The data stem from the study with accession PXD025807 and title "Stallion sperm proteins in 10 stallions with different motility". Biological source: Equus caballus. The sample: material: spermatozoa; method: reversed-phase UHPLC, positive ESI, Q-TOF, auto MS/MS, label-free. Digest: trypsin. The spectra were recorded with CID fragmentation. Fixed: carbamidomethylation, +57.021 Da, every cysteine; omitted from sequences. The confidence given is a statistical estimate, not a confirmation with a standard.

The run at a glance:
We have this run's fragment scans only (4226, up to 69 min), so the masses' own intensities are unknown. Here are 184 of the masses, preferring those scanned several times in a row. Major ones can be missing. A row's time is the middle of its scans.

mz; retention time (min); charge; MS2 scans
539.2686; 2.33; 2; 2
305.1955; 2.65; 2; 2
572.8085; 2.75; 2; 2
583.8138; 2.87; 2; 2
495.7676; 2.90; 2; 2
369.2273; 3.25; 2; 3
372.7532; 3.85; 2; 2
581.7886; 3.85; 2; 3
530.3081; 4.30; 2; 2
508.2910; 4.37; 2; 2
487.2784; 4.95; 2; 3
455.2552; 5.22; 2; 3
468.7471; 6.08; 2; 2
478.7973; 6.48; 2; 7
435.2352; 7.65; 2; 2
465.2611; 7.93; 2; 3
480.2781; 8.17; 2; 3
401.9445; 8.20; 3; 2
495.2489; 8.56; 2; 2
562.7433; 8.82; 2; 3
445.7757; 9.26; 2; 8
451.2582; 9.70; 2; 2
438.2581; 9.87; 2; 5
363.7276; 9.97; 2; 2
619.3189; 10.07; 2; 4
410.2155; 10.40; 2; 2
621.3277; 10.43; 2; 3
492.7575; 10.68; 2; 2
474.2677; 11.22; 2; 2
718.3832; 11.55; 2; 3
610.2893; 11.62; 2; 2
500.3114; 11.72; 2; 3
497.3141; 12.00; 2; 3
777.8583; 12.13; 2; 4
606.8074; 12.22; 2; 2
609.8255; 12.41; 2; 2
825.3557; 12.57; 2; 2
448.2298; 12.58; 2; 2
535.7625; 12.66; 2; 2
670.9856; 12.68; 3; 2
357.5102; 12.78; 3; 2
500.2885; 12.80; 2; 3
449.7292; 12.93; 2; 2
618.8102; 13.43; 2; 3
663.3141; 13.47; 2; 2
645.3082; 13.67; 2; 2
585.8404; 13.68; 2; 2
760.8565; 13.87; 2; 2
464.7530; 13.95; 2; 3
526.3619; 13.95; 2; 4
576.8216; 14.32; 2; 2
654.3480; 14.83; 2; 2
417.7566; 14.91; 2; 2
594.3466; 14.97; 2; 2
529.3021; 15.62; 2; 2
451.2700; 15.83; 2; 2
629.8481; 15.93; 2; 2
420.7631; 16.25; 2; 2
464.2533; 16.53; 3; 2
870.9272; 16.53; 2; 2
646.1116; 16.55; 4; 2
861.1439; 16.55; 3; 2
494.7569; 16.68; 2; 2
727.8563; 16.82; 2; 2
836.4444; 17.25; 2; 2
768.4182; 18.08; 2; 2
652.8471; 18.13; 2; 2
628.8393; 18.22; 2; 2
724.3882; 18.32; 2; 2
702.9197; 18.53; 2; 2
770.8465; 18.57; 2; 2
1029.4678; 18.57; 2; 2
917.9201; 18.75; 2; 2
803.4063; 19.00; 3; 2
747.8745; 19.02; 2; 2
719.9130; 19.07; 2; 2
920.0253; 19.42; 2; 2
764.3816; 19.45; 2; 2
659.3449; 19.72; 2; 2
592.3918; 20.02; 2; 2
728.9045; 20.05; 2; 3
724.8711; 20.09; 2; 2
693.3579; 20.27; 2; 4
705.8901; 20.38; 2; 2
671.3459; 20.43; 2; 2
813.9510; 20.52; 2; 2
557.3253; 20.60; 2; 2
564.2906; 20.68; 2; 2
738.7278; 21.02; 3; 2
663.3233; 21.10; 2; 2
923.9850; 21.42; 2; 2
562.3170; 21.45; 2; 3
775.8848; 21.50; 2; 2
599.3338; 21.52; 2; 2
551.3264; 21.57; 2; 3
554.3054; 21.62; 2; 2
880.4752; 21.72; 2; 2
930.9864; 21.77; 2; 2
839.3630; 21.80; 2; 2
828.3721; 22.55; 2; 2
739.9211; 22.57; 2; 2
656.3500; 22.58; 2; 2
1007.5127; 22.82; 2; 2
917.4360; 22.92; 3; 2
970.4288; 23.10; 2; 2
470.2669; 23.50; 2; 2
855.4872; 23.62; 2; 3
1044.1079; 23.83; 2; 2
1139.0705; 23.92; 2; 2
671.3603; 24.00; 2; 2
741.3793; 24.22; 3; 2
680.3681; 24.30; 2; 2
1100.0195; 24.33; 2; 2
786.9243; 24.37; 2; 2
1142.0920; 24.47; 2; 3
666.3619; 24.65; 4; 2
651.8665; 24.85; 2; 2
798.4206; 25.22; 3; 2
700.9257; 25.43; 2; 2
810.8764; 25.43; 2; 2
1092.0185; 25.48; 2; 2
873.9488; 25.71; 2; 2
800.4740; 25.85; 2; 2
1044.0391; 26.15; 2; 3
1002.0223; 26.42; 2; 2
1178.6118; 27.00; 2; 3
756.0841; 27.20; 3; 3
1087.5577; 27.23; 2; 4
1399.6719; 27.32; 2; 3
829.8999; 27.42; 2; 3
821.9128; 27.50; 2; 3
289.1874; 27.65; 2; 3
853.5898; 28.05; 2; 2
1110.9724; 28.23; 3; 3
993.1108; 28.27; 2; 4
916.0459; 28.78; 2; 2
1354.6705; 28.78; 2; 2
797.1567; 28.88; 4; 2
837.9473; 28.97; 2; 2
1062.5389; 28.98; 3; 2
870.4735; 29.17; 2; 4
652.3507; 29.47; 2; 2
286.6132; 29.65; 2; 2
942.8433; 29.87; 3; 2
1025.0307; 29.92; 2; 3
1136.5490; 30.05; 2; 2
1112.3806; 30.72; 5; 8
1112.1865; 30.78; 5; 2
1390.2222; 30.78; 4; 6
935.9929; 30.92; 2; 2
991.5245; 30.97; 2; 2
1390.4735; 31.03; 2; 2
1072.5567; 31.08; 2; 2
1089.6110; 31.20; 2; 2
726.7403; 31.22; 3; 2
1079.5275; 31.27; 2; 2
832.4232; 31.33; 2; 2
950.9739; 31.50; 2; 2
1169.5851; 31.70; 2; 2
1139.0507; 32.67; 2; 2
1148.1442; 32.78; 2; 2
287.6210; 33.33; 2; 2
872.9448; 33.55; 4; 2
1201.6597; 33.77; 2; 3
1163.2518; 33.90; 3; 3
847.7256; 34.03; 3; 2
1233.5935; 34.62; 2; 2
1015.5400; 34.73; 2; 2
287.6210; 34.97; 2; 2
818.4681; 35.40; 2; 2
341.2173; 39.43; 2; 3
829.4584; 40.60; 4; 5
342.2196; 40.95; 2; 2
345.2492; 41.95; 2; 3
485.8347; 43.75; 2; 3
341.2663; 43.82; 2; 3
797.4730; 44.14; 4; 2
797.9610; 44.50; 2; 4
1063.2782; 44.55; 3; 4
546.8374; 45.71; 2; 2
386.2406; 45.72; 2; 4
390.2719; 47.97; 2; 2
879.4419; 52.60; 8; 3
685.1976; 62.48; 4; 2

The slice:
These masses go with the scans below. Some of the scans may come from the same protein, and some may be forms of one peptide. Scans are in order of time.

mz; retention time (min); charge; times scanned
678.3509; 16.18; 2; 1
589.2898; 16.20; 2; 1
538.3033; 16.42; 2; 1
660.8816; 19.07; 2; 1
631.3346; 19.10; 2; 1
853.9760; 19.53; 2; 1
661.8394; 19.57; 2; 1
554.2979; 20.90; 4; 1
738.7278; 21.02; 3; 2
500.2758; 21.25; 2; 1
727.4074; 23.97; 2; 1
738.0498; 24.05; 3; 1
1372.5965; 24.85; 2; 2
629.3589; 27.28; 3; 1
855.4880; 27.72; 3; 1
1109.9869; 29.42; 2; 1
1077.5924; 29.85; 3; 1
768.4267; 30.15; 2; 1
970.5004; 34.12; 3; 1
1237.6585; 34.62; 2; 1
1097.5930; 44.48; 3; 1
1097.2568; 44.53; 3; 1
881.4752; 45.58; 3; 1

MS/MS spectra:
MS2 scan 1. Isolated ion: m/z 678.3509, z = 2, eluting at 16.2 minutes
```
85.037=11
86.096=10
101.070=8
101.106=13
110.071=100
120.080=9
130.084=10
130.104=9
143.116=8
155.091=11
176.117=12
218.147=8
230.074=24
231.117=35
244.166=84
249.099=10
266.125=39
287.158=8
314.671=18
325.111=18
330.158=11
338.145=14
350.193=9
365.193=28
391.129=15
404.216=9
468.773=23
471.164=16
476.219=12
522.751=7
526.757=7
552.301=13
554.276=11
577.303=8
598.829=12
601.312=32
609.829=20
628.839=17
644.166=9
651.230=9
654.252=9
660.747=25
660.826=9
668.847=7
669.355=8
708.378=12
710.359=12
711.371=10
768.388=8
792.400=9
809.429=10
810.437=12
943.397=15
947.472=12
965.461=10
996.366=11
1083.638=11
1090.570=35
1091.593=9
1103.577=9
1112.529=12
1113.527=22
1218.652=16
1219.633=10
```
Peptide: HQVELTQEFPK (very strong, 99%)
Source protein: glycerol kinase (GK2, F6UEE0)
Assignments:
| m/z | ion |
|---|---|
| 244.166 | y2 |
| 1090.570 | y9 |
| 1218.652 | y10 |
| 609.829 | y10++ |
| 266.125 | b2 |
| 365.193 | b3 |
| 708.378 | b6 |
| 965.461 | b8 |
| 1112.529 | b9 |
| 130.084 | y1-NH3 |
| 601.312 | y10-NH3++ |
| 249.099 | b2-NH3 |
| 476.219 | b4-H2O |
| 947.472 | b8-H2O |
| 669.355 | precursor-H2O++ |
| 86.096 | immonium L/I |
| 101.070 | immonium Q |
| 101.106 | immonium K |
| 110.071 | immonium H |
| 120.080 | immonium F |

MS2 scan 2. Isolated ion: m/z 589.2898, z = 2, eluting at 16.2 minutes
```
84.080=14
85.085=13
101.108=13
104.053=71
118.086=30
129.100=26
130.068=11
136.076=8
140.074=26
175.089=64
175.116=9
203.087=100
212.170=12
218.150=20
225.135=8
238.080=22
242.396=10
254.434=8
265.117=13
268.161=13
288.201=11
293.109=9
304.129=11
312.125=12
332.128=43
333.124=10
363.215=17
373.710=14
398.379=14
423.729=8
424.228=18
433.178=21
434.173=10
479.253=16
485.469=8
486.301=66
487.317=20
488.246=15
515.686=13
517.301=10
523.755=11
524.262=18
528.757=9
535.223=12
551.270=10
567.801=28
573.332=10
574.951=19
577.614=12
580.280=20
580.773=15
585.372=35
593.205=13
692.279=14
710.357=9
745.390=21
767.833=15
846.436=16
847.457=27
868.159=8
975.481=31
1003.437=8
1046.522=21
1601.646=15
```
Peptide: MAETCVPTLR (very strong, 99%)
Source protein: Uromodulin (UMOD, F7BN45)
Assignments:
| m/z | ion |
|---|---|
| 175.116 | y1 |
| 288.201 | y2 |
| 486.301 | y4 |
| 585.372 | y5 |
| 745.390 | y6 |
| 846.436 | y7 |
| 423.729 | y7++ |
| 975.481 | y8 |
| 488.246 | y8++ |
| 1046.522 | y9 |
| 523.755 | y9++ |
| 203.087 | b2 |
| 332.128 | b3 |
| 433.178 | b4 |
| 593.205 | b5 |
| 692.279 | b6 |
| 1003.437 | b9 |
| 479.253 | y8-H2O++ |
| 175.089 | a2 |
| 304.129 | a3 |
| 580.280 | precursor-H2O++ |
| 580.773 | precursor-NH3++ |
| 104.053 | immonium M |

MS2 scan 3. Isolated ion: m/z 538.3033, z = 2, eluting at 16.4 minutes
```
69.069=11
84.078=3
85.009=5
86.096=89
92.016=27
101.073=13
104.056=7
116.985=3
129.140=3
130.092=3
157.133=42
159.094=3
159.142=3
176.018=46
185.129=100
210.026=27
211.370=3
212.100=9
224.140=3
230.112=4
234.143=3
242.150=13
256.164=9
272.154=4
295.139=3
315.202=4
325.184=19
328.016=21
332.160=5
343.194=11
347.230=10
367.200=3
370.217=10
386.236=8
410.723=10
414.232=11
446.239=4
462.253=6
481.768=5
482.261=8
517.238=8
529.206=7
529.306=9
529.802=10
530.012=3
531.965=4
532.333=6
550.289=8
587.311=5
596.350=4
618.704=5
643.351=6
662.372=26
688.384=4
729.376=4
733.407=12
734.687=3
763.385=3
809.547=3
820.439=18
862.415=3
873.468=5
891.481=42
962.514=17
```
Peptide: IAASALSDISK (very strong, 99%)
Source protein: Sperm-associated antigen 6 (SPAG6, F6SVJ0)
Assignments:
| m/z | ion |
|---|---|
| 234.143 | y2 |
| 347.230 | y3 |
| 462.253 | y4 |
| 662.372 | y6 |
| 733.407 | y7 |
| 820.439 | y8 |
| 410.723 | y8++ |
| 891.481 | y9 |
| 446.239 | y9++ |
| 962.514 | y10 |
| 481.768 | y10++ |
| 185.129 | b2 |
| 256.164 | b3 |
| 343.194 | b4 |
| 414.232 | b5 |
| 729.376 | b8 |
| 873.468 | y9-H2O |
| 325.184 | b4-H2O |
| 596.350 | b7-H2O |
| 157.133 | a2 |
| 315.202 | a4 |
| 386.236 | a5 |
| 529.306 | precursor-H2O++ |
| 230.112 | int(AAS) |
| 86.096 | immonium L/I |

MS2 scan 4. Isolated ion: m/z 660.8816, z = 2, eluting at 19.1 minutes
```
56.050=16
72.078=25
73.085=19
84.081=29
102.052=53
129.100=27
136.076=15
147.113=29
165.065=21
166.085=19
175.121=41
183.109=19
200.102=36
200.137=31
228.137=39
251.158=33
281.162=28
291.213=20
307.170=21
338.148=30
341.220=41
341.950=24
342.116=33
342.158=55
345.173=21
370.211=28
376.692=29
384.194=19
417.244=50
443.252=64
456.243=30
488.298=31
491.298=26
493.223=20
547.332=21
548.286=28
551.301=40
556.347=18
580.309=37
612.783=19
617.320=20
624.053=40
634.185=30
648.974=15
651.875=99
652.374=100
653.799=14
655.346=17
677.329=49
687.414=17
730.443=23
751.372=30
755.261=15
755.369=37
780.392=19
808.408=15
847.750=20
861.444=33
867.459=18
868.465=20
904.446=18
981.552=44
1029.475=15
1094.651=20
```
Peptide: QVILLHAELER (strong, 95%)
Source protein: Dephospho-CoA kinase domain-containing protein (DCAKD, F7BK10)
Assignments:
| m/z | ion |
|---|---|
| 175.121 | y1 |
| 417.244 | y3 |
| 617.320 | y5 |
| 867.459 | y7 |
| 547.332 | y9++ |
| 228.137 | b2 |
| 341.220 | b3 |
| 687.414 | b6-NH3 |
| 200.137 | a2 |
| 651.875 | precursor-H2O++ |
| 652.374 | precursor-NH3++ |
| 338.148 | int(HAE) |
| 72.078 | immonium V |
| 868.465 | y7 M+1 |

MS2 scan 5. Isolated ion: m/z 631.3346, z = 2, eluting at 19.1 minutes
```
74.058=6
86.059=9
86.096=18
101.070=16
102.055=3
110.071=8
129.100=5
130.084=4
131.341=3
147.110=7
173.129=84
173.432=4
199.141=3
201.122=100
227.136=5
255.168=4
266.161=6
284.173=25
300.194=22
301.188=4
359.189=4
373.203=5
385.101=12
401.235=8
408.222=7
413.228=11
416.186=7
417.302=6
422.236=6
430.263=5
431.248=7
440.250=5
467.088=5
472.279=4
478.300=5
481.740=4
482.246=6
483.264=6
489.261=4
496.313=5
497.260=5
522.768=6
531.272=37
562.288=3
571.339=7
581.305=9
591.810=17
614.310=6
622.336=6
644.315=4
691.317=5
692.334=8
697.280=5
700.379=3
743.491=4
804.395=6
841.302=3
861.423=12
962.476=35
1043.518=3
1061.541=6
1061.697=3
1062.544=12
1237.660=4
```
Peptide: TVVTGIEMFHK (very strong, 99%)
Source protein: Elongation factor Tu (TUFM, F7E244)
Assignments:
| m/z | ion |
|---|---|
| 147.110 | y1 |
| 284.173 | y2 |
| 431.248 | y3 |
| 562.288 | y4 |
| 691.317 | y5 |
| 804.395 | y6 |
| 861.423 | y7 |
| 962.476 | y8 |
| 481.740 | y8++ |
| 1061.541 | y9 |
| 531.272 | y9++ |
| 201.122 | b2 |
| 300.194 | b3 |
| 401.235 | b4 |
| 571.339 | b6 |
| 700.379 | b7 |
| 129.100 | y1-H2O |
| 130.084 | y1-NH3 |
| 266.161 | y2-H2O |
| 413.228 | y3-H2O |
| 1043.518 | y9-H2O |
| 522.768 | y9-NH3++ |
| 440.250 | b5-H2O |
| 173.129 | a2 |
| 622.336 | precursor-H2O++ |
| 199.141 | int(VV) |
| 86.096 | immonium L/I |
| 102.055 | immonium E |
| 110.071 | immonium H |

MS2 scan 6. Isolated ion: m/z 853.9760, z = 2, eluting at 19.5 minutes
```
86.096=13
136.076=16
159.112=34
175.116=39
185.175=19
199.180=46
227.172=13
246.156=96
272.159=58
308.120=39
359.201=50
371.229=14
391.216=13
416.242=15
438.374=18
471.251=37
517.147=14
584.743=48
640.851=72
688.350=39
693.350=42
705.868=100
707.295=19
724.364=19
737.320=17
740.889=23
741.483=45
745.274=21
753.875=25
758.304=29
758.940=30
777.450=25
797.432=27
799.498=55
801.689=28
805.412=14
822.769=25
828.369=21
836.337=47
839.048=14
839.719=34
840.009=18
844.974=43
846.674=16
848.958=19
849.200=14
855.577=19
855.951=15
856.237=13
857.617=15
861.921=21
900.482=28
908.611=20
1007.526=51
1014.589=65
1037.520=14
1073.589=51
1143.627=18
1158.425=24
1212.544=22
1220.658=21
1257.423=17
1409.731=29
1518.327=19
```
Peptide: LLAEHETNVLVLEAR (very strong, 99%)
Source protein: Amine oxidase [flavin-containing] A (MAOA, Q5NU32)
Assignments:
| m/z | ion |
|---|---|
| 175.116 | y1 |
| 246.156 | y2 |
| 799.498 | y7 |
| 1014.589 | y9 |
| 1143.627 | y10 |
| 640.851 | y11++ |
| 1409.731 | y12 |
| 740.889 | y13++ |
| 797.432 | y14++ |
| 227.172 | b2 |
| 693.350 | b6 |
| 1007.526 | b9 |
| 471.251 | y4-NH3 |
| 199.180 | a2 |
| 844.974 | precursor-H2O++ |
| 86.096 | immonium L/I |

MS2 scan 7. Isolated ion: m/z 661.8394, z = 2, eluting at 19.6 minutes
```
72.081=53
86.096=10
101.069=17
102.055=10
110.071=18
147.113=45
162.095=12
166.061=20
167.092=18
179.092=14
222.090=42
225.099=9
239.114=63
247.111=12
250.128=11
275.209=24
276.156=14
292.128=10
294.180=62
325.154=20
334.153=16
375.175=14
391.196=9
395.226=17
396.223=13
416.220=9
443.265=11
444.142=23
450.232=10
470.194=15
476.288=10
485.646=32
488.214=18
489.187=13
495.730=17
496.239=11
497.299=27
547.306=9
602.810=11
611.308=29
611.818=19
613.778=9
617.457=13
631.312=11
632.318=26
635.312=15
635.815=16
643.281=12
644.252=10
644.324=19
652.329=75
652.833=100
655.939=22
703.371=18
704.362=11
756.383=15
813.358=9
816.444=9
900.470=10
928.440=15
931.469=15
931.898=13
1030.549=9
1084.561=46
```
Peptide: THSDQFLVTFK (very strong, 99%)
Source protein: ATP synthase subunit gamma (ATP5F1C, A0A3Q2HP00)
Assignments:
| m/z | ion |
|---|---|
| 147.113 | y1 |
| 294.180 | y2 |
| 395.226 | y3 |
| 1084.561 | y9 |
| 611.308 | y10++ |
| 239.114 | b2 |
| 928.440 | b8 |
| 476.288 | y4-H2O |
| 602.810 | y10-NH3++ |
| 652.833 | precursor-H2O++ |
| 72.081 | immonium V |
| 86.096 | immonium L/I |
| 101.069 | immonium Q |
| 110.071 | immonium H |

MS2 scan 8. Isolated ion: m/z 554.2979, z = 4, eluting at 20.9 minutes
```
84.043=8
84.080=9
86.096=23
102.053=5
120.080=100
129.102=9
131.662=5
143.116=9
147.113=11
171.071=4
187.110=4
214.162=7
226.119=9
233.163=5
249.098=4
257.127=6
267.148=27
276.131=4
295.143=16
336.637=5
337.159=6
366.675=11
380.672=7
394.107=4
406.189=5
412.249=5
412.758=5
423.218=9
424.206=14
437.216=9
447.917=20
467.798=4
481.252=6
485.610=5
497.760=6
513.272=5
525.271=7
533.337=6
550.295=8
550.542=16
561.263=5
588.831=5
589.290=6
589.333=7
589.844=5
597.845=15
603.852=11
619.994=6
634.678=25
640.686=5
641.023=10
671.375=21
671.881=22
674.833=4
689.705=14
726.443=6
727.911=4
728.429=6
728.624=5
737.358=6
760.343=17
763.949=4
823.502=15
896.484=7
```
Peptide: FFQHEALFENKPLAQGPLK (very strong, 99%)
Source protein: 5'-nucleotidase, cytosolic IB (NT5C1B, F7AJ59)
Assignments:
| m/z | ion |
|---|---|
| 147.113 | y1 |
| 726.443 | y7 |
| 823.502 | y8 |
| 412.249 | y8++ |
| 597.845 | y11++ |
| 671.375 | y12++ |
| 447.917 | y12+++ |
| 727.911 | y13++ |
| 485.610 | y13+++ |
| 896.484 | y16++ |
| 640.686 | y17+++ |
| 689.705 | y18+++ |
| 295.143 | b2 |
| 760.343 | b6 |
| 380.672 | b6++ |
| 437.216 | b7++ |
| 129.102 | y1-H2O |
| 467.798 | y9-NH3++ |
| 588.831 | y11-H2O++ |
| 589.333 | y11-NH3++ |
| 336.637 | b5-NH3++ |
| 267.148 | a2 |
| 276.131 | int(FQ) |
| 84.043 | immonium E-H2O |
| 84.080 | immonium K-NH3 |
| 86.096 | immonium L/I |
| 120.080 | immonium F |
| 641.023 | y17+++ M+1 |
| 671.881 | y12++ M+1 |

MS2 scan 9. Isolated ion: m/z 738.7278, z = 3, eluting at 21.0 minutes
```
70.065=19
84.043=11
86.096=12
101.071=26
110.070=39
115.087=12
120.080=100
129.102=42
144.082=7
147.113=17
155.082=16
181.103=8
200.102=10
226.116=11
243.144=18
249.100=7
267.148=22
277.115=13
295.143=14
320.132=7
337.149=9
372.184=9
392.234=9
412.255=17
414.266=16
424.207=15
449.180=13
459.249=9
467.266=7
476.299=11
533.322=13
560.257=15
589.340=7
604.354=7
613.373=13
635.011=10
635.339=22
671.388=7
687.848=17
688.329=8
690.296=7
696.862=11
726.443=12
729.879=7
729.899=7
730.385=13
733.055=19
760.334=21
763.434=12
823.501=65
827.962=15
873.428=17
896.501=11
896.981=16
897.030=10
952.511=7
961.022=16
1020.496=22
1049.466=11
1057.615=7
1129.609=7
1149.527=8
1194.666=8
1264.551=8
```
Same neutral mass as scan 8, in a different charge state and at about the same time. Recurring here: that scan's b2, b6, y1, y7, y8, y8++, y12++ and y16++.
Peptide: FFQHEALFENKPLAQGPLK (very strong, 99%)
Source protein: 5'-nucleotidase, cytosolic IB (NT5C1B, F7AJ59)
Assignments:
| m/z | ion |
|---|---|
| 147.113 | y1 |
| 414.266 | y4 |
| 613.373 | y6 |
| 726.443 | y7 |
| 823.501 | y8 |
| 412.255 | y8++ |
| 476.299 | y9++ |
| 533.322 | y10++ |
| 1194.666 | y11 |
| 671.388 | y12++ |
| 763.434 | y14++ |
| 827.962 | y15++ |
| 896.501 | y16++ |
| 295.143 | b2 |
| 560.257 | b4 |
| 760.334 | b6 |
| 873.428 | b7 |
| 1020.496 | b8 |
| 1149.527 | b9 |
| 129.102 | y1-H2O |
| 589.340 | y11-NH3++ |
| 267.148 | a2 |
| 733.055 | precursor-NH3+++ |
| 155.082 | int(GP) |
| 200.102 | int(AQ) |
| 243.144 | int(NK) |
| 372.184 | int(ENK) |
| 70.065 | immonium P |
| 84.043 | immonium E-H2O |
| 86.096 | immonium L/I |
| 101.071 | immonium Q |
| 110.070 | immonium H |
| 120.080 | immonium F |

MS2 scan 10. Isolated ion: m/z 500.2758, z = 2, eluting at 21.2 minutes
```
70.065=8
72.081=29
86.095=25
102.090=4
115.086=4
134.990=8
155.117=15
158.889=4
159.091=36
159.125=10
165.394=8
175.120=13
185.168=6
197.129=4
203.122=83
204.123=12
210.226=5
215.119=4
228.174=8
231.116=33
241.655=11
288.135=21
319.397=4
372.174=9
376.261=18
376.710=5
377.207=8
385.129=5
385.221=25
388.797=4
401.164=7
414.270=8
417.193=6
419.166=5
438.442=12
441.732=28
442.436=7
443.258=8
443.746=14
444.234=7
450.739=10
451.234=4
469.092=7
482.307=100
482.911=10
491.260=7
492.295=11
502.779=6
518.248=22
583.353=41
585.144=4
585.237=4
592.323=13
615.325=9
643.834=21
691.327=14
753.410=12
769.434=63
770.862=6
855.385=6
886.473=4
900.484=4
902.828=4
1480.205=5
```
Peptide: VMWTPPLR (very strong, 98%)
Source protein: Dpy-19 like 2 (DPY19L2, A0A3Q2GVU4)
Assignments:
| m/z | ion |
|---|---|
| 175.120 | y1 |
| 482.307 | y4 |
| 241.655 | y4++ |
| 583.353 | y5 |
| 769.434 | y6 |
| 385.221 | y6++ |
| 900.484 | y7 |
| 450.739 | y7++ |
| 231.116 | b2 |
| 417.193 | b3 |
| 518.248 | b4 |
| 376.710 | y6-NH3++ |
| 441.732 | y7-H2O++ |
| 203.122 | a2 |
| 288.135 | int(WT) |
| 70.065 | immonium P |
| 72.081 | immonium V |
| 86.095 | immonium L/I |
| 159.091 | immonium W |
| 204.123 | a2 M+1 |

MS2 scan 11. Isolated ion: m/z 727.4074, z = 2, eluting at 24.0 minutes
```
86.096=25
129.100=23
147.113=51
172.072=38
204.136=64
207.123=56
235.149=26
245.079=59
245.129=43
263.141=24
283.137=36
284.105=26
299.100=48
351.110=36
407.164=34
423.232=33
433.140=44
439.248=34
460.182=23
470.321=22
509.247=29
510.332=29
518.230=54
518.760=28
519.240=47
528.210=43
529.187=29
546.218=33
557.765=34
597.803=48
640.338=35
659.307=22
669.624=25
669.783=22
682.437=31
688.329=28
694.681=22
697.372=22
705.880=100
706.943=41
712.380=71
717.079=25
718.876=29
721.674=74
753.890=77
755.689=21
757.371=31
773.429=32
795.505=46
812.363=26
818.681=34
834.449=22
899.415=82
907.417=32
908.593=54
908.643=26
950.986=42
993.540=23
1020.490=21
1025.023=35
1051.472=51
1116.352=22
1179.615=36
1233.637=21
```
Peptide: MGEDILITAHILK (very strong, 99%)
Source protein: Acyl-coenzyme A thioesterase 13 (ACOT13, A0A3Q2HGG3)
Assignments:
| m/z | ion |
|---|---|
| 147.113 | y1 |
| 510.332 | y4 |
| 682.437 | y6 |
| 795.505 | y7 |
| 908.593 | y8 |
| 433.140 | b4 |
| 546.218 | b5 |
| 659.307 | b6 |
| 597.803 | b11++ |
| 528.210 | b5-H2O |
| 518.230 | a5 |
| 86.096 | immonium L/I |

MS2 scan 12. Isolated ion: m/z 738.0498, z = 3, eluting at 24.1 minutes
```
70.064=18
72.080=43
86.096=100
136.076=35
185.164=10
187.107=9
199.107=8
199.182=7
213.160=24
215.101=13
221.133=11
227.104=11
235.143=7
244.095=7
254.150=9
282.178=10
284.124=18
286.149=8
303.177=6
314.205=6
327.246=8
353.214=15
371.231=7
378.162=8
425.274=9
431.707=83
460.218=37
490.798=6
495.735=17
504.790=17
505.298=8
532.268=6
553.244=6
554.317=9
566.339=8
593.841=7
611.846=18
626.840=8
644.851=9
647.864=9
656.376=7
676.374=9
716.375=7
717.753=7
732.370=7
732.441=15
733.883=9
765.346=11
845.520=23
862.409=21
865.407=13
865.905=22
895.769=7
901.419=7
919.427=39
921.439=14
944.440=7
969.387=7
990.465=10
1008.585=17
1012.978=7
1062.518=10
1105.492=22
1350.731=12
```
Peptide: IGHPTLLLYVDAGPETMTQR (strong, 90%)
Source protein: Adenylate kinase isoenzyme 1 (AK1, A0A3Q2IFY3)
Assignments:
| m/z | ion |
|---|---|
| 303.177 | y2 |
| 765.346 | y6 |
| 862.409 | y7 |
| 431.707 | y7++ |
| 919.427 | y8 |
| 460.218 | y8++ |
| 990.465 | y9 |
| 495.735 | y9++ |
| 1105.492 | y10 |
| 553.244 | y10++ |
| 732.441 | b7 |
| 845.520 | b8 |
| 1008.585 | b9 |
| 504.790 | b9++ |
| 611.846 | b11++ |
| 1350.731 | b13 |
| 286.149 | y2-NH3 |
| 901.419 | y8-H2O |
| 732.370 | precursor-NH3+++ |
| 187.107 | int(VD-CO) |
| 199.107 | int(PT) |
| 215.101 | int(VD) |
| 227.104 | int(PE) |
| 284.124 | int(GPE) |
| 425.274 | int(PTLL) |
| 70.064 | immonium P |
| 72.080 | immonium V |
| 86.096 | immonium L/I |
| 136.076 | immonium Y |

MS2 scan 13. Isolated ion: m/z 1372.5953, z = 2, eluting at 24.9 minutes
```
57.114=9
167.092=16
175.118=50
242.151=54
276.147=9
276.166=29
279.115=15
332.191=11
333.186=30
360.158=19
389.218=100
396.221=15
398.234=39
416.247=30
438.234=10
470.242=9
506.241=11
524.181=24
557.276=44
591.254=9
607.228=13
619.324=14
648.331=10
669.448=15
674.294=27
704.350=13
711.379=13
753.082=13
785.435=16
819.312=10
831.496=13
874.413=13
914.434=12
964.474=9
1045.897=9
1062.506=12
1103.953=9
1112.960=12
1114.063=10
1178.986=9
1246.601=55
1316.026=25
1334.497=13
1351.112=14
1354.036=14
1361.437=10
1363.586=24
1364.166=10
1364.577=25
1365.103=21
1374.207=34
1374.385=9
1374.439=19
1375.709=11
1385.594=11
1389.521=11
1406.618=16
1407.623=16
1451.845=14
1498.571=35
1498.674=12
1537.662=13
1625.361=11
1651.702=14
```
Peptide: LQFMVQGCENMCPSMNLFSHGTR (very strong, 99%)
Source protein: Acrosomal vesicle protein 1 (ACRV1, A0A3Q2I040)
Assignments:
| m/z | ion |
|---|---|
| 175.118 | y1 |
| 276.166 | y2 |
| 333.186 | y3 |
| 470.242 | y4 |
| 557.276 | y5 |
| 704.350 | y6 |
| 1062.506 | y9 |
| 1246.601 | y11 |
| 1406.618 | y12 |
| 1537.662 | y13 |
| 1651.702 | y14 |
| 1112.960 | y19++ |
| 1316.026 | y22++ |
| 242.151 | b2 |
| 389.218 | b3 |
| 619.324 | b5 |
| 1498.571 | b12 |
| 914.434 | y8-NH3 |
| 1103.953 | y19-H2O++ |
| 1363.586 | precursor-H2O++ |
| 279.115 | int(FM) |
| 506.241 | int(QFMV) |
| 1407.623 | y12 M+1 |

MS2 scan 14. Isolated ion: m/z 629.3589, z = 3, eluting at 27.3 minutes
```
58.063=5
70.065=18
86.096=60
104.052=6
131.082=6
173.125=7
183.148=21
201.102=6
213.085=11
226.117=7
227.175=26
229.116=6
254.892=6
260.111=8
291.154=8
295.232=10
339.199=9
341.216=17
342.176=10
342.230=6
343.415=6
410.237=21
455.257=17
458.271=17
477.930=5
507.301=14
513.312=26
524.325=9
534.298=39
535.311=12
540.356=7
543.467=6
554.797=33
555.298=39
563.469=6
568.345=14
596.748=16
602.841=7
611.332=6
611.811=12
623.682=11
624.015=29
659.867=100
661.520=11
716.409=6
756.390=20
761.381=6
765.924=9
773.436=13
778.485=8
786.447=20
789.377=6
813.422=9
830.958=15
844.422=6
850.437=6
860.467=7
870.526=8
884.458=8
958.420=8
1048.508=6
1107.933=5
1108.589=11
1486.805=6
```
Peptide: LLNNLPLPDFVHPQLR (strong, 90%)
Source protein: Armadillo repeat containing 12 (ARMC12, F6ZT76)
Assignments:
| m/z | ion |
|---|---|
| 513.312 | y4 |
| 1108.589 | y9 |
| 554.797 | y9++ |
| 611.332 | y10++ |
| 659.867 | y11++ |
| 716.409 | y12++ |
| 773.436 | y13++ |
| 227.175 | b2 |
| 341.216 | b3 |
| 455.257 | b4 |
| 568.345 | b5 |
| 778.485 | b7 |
| 623.682 | precursor-NH3+++ |
| 213.085 | int(PD) |
| 226.117 | int(PQ) |
| 342.176 | int(LNN) |
| 70.065 | immonium P |
| 86.096 | immonium L/I |
| 555.298 | y9++ M+1 |

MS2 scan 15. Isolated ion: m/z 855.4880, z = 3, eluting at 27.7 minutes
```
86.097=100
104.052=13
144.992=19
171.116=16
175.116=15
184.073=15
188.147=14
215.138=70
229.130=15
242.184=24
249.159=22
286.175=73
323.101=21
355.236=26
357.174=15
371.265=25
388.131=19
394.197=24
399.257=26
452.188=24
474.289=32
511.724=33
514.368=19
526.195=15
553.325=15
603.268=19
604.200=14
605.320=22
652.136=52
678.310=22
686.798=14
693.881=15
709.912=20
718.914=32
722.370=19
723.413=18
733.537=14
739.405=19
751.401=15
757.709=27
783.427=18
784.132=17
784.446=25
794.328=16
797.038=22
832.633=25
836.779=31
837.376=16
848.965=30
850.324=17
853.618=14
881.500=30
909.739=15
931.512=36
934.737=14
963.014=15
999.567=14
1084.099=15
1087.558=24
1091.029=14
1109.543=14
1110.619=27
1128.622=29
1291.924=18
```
Peptide: TLAIIKPDIVDKEEEIQDIILR (strong, 90%)
Source protein: Nucleoside diphosphate kinase homolog 5 (NME5, F7C752)
Assignments:
| m/z | ion |
|---|---|
| 175.116 | y1 |
| 514.368 | y4 |
| 999.567 | y8 |
| 1128.622 | y9 |
| 963.014 | y16++ |
| 215.138 | b2 |
| 286.175 | b3 |
| 399.257 | b4 |
| 718.914 | b13++ |
| 783.427 | b14++ |
| 1110.619 | y9-H2O |
| 474.289 | b9-H2O++ |
| 709.912 | b13-H2O++ |
| 371.265 | a4 |
| 357.174 | int(IQD) |
| 388.131 | int(EEE) |
| 86.097 | immonium L/I |

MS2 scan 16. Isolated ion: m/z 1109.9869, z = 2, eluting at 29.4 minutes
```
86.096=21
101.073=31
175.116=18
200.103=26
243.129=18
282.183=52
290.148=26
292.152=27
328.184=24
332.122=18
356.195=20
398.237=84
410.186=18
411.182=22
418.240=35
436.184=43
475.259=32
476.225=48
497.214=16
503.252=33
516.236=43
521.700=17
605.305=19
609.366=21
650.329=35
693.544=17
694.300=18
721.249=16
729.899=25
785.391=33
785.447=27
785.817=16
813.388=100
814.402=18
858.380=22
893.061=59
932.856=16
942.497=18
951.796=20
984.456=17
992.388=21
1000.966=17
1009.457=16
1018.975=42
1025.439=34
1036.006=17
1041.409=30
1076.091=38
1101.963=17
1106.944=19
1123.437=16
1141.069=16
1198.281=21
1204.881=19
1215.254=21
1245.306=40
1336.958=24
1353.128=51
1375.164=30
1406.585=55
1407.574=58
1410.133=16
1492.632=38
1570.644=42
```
Peptide: GIQGFFYPWSCEGDVWDR (strong, 90%)
Source protein: Transmembrane protein 190 (TMEM190, A0A3Q2HJ43)
Assignments:
| m/z | ion |
|---|---|
| 175.116 | y1 |
| 290.148 | y2 |
| 476.225 | y3 |
| 1123.437 | y9 |
| 1406.585 | y11 |
| 356.195 | b4 |
| 503.252 | b5 |
| 650.329 | b6 |
| 813.388 | b7 |
| 858.380 | y7-H2O |
| 86.096 | immonium L/I |

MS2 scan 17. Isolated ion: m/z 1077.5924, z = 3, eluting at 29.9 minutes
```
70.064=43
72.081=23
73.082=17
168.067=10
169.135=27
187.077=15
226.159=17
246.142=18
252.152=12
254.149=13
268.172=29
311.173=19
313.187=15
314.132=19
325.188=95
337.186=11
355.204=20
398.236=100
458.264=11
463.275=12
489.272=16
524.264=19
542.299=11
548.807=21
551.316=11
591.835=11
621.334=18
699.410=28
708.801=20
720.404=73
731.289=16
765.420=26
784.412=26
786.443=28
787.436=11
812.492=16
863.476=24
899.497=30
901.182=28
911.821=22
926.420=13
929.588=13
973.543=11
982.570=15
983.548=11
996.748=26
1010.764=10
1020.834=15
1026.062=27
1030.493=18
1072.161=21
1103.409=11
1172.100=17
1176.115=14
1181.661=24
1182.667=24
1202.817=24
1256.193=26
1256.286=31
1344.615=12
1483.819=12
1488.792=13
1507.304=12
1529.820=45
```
Peptide: AAPAPAAAVPPPAVPGVAPVPTGVFTDIPISNIR (strong, 90%)
Source protein: Acetyltransferase component of pyruvate dehydrogenase complex (DLAT, A0A9L0TBB9)
Assignments:
| m/z | ion |
|---|---|
| 489.272 | y4 |
| 699.410 | y6 |
| 812.492 | y7 |
| 1529.820 | y14 |
| 765.420 | y14++ |
| 863.476 | y16++ |
| 1256.193 | y25++ |
| 311.173 | b4 |
| 621.334 | b8 |
| 720.404 | b9 |
| 1181.661 | b14 |
| 398.236 | y7-NH3++ |
| 254.149 | int(VPG) |
| 313.187 | int(AAAV) |
| 325.188 | int(AVPG) |
| 337.186 | int(APAP) |
| 551.316 | int(PVPTGV) |
| 70.064 | immonium P |
| 72.081 | immonium V |
| 1182.667 | b14 M+1 |

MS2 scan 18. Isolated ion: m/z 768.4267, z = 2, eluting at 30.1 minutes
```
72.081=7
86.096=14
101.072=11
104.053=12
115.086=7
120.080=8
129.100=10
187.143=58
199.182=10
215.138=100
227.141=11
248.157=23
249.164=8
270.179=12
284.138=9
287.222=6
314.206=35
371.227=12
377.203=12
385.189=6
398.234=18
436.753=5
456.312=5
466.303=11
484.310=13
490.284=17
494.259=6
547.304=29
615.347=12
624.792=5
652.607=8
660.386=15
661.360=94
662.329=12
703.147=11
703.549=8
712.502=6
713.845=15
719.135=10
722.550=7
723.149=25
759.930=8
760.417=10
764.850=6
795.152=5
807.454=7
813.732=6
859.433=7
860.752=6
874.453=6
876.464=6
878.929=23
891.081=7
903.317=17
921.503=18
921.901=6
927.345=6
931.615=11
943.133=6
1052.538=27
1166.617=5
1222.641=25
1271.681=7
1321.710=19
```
Peptide: TIVGLMNFIGLETK (very strong, 99%)
Source protein: Dpy-19 like 2 (DPY19L2, A0A3Q2GVU4)
Assignments:
| m/z | ion |
|---|---|
| 248.157 | y2 |
| 377.203 | y3 |
| 490.284 | y4 |
| 547.304 | y5 |
| 660.386 | y6 |
| 807.454 | y7 |
| 921.503 | y8 |
| 1052.538 | y9 |
| 1222.641 | y11 |
| 1321.710 | y12 |
| 661.360 | y12++ |
| 215.138 | b2 |
| 314.206 | b3 |
| 371.227 | b4 |
| 484.310 | b5 |
| 615.347 | b6 |
| 876.464 | b8 |
| 129.100 | y1-H2O |
| 466.303 | b5-H2O |
| 859.433 | b8-NH3 |
| 187.143 | a2 |
| 456.312 | a5 |
| 270.179 | int(IVG) |
| 72.081 | immonium V |
| 86.096 | immonium L/I |
| 104.053 | immonium M |
| 120.080 | immonium F |

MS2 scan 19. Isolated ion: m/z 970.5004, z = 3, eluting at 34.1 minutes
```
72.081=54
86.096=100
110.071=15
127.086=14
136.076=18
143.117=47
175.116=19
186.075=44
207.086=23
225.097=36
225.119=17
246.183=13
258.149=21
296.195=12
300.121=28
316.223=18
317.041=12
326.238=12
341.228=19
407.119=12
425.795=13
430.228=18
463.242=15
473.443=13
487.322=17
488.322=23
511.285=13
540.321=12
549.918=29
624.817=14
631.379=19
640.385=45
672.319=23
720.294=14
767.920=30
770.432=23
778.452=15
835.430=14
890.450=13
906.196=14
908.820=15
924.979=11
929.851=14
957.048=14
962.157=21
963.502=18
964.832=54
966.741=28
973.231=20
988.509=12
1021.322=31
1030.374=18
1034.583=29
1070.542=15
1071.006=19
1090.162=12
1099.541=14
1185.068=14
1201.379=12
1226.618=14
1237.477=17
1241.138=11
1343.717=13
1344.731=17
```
Peptide: no peptide assigned

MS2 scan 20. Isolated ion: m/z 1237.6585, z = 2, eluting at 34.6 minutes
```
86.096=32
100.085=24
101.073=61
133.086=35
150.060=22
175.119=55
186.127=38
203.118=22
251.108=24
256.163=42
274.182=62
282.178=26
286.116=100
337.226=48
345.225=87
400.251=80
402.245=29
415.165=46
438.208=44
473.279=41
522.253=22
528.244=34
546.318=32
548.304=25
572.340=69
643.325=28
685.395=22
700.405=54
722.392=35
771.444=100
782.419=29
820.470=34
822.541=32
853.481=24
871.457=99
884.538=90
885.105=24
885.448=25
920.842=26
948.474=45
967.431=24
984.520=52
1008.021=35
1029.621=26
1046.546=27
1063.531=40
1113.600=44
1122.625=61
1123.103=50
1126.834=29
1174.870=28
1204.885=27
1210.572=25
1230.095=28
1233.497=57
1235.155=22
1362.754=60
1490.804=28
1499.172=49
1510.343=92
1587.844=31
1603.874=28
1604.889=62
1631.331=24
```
Peptide: VMPALMDILQSDYILAQVQAVR (very strong, 99%)
Source protein: Armadillo repeat containing 12 (ARMC12, F6ZT76)
Assignments:
| m/z | ion |
|---|---|
| 175.119 | y1 |
| 274.182 | y2 |
| 345.225 | y3 |
| 473.279 | y4 |
| 572.340 | y5 |
| 700.405 | y6 |
| 771.444 | y7 |
| 884.538 | y8 |
| 1362.754 | y12 |
| 1490.804 | y13 |
| 1603.874 | y14 |
| 1122.625 | y20++ |
| 643.325 | b6 |
| 871.457 | b8 |
| 984.520 | b9 |
| 1113.600 | y20-H2O++ |
| 203.118 | a2 |
| 282.178 | int(PAL) |
| 528.244 | int(PALMD) |
| 86.096 | immonium L/I |

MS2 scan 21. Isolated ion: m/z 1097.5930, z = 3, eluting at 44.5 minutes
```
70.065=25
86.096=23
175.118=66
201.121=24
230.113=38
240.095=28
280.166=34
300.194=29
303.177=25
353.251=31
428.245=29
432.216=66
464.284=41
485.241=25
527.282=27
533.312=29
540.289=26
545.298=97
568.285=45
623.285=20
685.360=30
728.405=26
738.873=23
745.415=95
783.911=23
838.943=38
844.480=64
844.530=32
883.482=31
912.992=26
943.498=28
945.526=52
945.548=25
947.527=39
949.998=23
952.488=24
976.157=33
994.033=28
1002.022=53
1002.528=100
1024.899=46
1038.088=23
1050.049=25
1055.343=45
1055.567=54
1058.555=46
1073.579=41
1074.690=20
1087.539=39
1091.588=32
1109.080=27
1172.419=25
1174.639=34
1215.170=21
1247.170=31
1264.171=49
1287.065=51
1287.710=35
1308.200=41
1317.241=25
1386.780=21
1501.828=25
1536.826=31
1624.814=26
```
Peptide: SIPLAVTDALGHIMEQLNVLTQTVSILEQR picked at isotope +1 (strong, 90%)
Source protein: POC1 centriolar protein homolog B (GALNT4, A0A9L0TR71)
Assignments:
| m/z | ion |
|---|---|
| 175.118 | y1 |
| 303.177 | y2 |
| 432.216 | y3 |
| 545.298 | y4 |
| 745.415 | y6 |
| 844.480 | y7 |
| 945.526 | y8 |
| 1073.579 | y9 |
| 1174.639 | y10 |
| 1287.710 | y11 |
| 1386.780 | y12 |
| 1247.170 | y22++ |
| 201.121 | b2 |
| 838.943 | b16++ |
| 952.488 | b18++ |
| 1002.022 | b19++ |
| 1058.555 | b20++ |
| 1109.080 | b21++ |
| 527.282 | y4-H2O |
| 1055.567 | y9-H2O |
| 1536.826 | y28-NH3++ |
| 280.166 | b3-H2O |
| 464.284 | b5-H2O |
| 943.498 | b18-H2O++ |
| 1050.049 | b20-NH3++ |
| 1264.171 | b24-H2O++ |
| 1308.200 | b25-NH3++ |
| 1091.588 | precursor-NH3+++ |
| 230.113 | int(TQ) |
| 428.245 | int(NVLT) |
| 70.065 | immonium P |
| 86.096 | immonium L/I |
| 1002.528 | b19++ M+1 |

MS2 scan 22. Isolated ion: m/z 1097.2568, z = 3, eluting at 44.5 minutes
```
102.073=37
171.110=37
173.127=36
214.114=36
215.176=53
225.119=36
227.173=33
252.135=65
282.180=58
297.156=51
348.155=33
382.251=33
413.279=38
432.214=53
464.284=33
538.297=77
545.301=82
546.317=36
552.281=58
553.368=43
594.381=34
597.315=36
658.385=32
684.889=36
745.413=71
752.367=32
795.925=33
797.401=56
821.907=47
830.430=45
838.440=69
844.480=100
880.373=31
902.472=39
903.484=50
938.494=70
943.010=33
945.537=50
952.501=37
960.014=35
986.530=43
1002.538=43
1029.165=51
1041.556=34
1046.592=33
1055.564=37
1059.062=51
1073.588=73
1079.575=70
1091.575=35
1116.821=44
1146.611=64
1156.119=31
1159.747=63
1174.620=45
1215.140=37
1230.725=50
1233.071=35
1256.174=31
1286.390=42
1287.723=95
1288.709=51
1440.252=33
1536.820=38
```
Peptide: SIPLAVTDALGHIMEQLNVLTQTVSILEQR (strong, 90%)
Source protein: POC1 centriolar protein homolog B (GALNT4, A0A9L0TR71)
Assignments:
| m/z | ion |
|---|---|
| 432.214 | y3 |
| 545.301 | y4 |
| 658.385 | y5 |
| 745.413 | y6 |
| 844.480 | y7 |
| 945.537 | y8 |
| 1073.588 | y9 |
| 1174.620 | y10 |
| 1287.723 | y11 |
| 1440.252 | y26++ |
| 1288.709 | b13 |
| 952.501 | b18++ |
| 1055.564 | y9-H2O |
| 684.889 | y12-H2O++ |
| 1146.611 | y20-NH3++ |
| 1536.820 | y28-NH3++ |
| 464.284 | b5-H2O |
| 830.430 | b16-NH3++ |
| 1215.140 | b23-NH3++ |
| 173.127 | a2 |
| 1091.575 | precursor-NH3+++ |
| 282.180 | int(PLA) |
| 597.315 | int(PLAVTD) |

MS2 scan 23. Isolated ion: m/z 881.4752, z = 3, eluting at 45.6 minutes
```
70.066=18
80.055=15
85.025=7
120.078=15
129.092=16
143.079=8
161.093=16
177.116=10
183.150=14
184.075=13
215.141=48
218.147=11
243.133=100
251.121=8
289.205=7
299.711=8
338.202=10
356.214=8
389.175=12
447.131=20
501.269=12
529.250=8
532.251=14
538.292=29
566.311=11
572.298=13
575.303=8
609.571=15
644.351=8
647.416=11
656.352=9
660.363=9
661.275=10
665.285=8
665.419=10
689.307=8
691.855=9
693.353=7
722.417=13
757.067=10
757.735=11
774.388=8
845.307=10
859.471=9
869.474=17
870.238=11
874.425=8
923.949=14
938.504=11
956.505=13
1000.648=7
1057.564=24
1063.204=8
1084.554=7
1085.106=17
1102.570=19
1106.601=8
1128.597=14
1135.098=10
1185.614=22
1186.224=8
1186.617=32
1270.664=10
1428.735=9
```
Peptide: ELIPLVAFMTVAATGATSFALYSLR (strong, 90%)
Source protein: Chromosome 1 C15orf48 homolog (A0A9R1SP88)
Assignments:
| m/z | ion |
|---|---|
| 538.292 | y4 |
| 722.417 | y6 |
| 869.474 | y7 |
| 956.505 | y8 |
| 1057.564 | y9 |
| 1128.597 | y10 |
| 1185.614 | y11 |
| 1428.735 | y14 |
| 243.133 | b2 |
| 356.214 | b3 |
| 665.419 | b6 |
| 938.504 | y8-H2O |
| 1135.098 | y22-H2O++ |
| 338.202 | b3-H2O |
| 647.416 | b6-H2O |
| 215.141 | a2 |
| 143.079 | int(AA) |
| 70.066 | immonium P |
| 120.078 | immonium F |
| 1186.617 | y11 M+1 |

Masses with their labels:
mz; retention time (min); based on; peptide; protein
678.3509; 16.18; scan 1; HQVELTQEFPK; GK2
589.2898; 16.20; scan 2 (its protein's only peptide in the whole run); MAETCVPTLR; UMOD (rests on one peptide)
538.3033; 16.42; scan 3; IAASALSDISK; SPAG6
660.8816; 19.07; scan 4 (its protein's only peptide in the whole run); QVILLHAELER; DCAKD (rests on one peptide)
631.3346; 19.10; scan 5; TVVTGIEMFHK; TUFM
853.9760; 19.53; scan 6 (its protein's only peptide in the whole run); LLAEHETNVLVLEAR; MAOA (rests on one peptide)
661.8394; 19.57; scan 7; THSDQFLVTFK; ATP5F1C
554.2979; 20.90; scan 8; FFQHEALFENKPLAQGPLK; NT5C1B
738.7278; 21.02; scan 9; FFQHEALFENKPLAQGPLK; NT5C1B
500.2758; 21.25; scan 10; VMWTPPLR; DPY19L2
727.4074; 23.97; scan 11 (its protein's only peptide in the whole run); MGEDILITAHILK; ACOT13 (rests on one peptide)
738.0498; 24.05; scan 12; IGHPTLLLYVDAGPETMTQR; AK1
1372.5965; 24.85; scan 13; LQFMVQGCENMCPSMNLFSHGTR; ACRV1
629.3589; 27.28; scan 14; LLNNLPLPDFVHPQLR; ARMC12
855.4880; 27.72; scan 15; TLAIIKPDIVDKEEEIQDIILR; NME5
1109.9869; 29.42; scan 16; GIQGFFYPWSCEGDVWDR; TMEM190
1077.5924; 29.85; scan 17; AAPAPAAAVPPPAVPGVAPVPTGVFTDIPISNIR; DLAT
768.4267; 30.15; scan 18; TIVGLMNFIGLETK; DPY19L2
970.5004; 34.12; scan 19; unknown; -
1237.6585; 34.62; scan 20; VMPALMDILQSDYILAQVQAVR; ARMC12
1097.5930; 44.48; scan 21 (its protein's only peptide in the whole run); SIPLAVTDALGHIMEQLNVLTQTVSILEQR picked at isotope +1; GALNT4 (rests on one peptide)
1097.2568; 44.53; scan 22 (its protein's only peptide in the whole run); SIPLAVTDALGHIMEQLNVLTQTVSILEQR; GALNT4 (rests on one peptide)
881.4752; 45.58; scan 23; ELIPLVAFMTVAATGATSFALYSLR; Chromosome 1 C15orf48 homolog (A0A9R1SP88)

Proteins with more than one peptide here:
- Scans 10 and 18: 2 peptides of Dpy-19 like 2 (DPY19L2, A0A3Q2GVU4). These scans cover residues 219-232 and 305-312 of its 774 residues.
- Scans 14 and 20: 2 peptides of Armadillo repeat containing 12 (ARMC12, F6ZT76). These scans cover residues 173-188 and 190-211 of its 339 residues.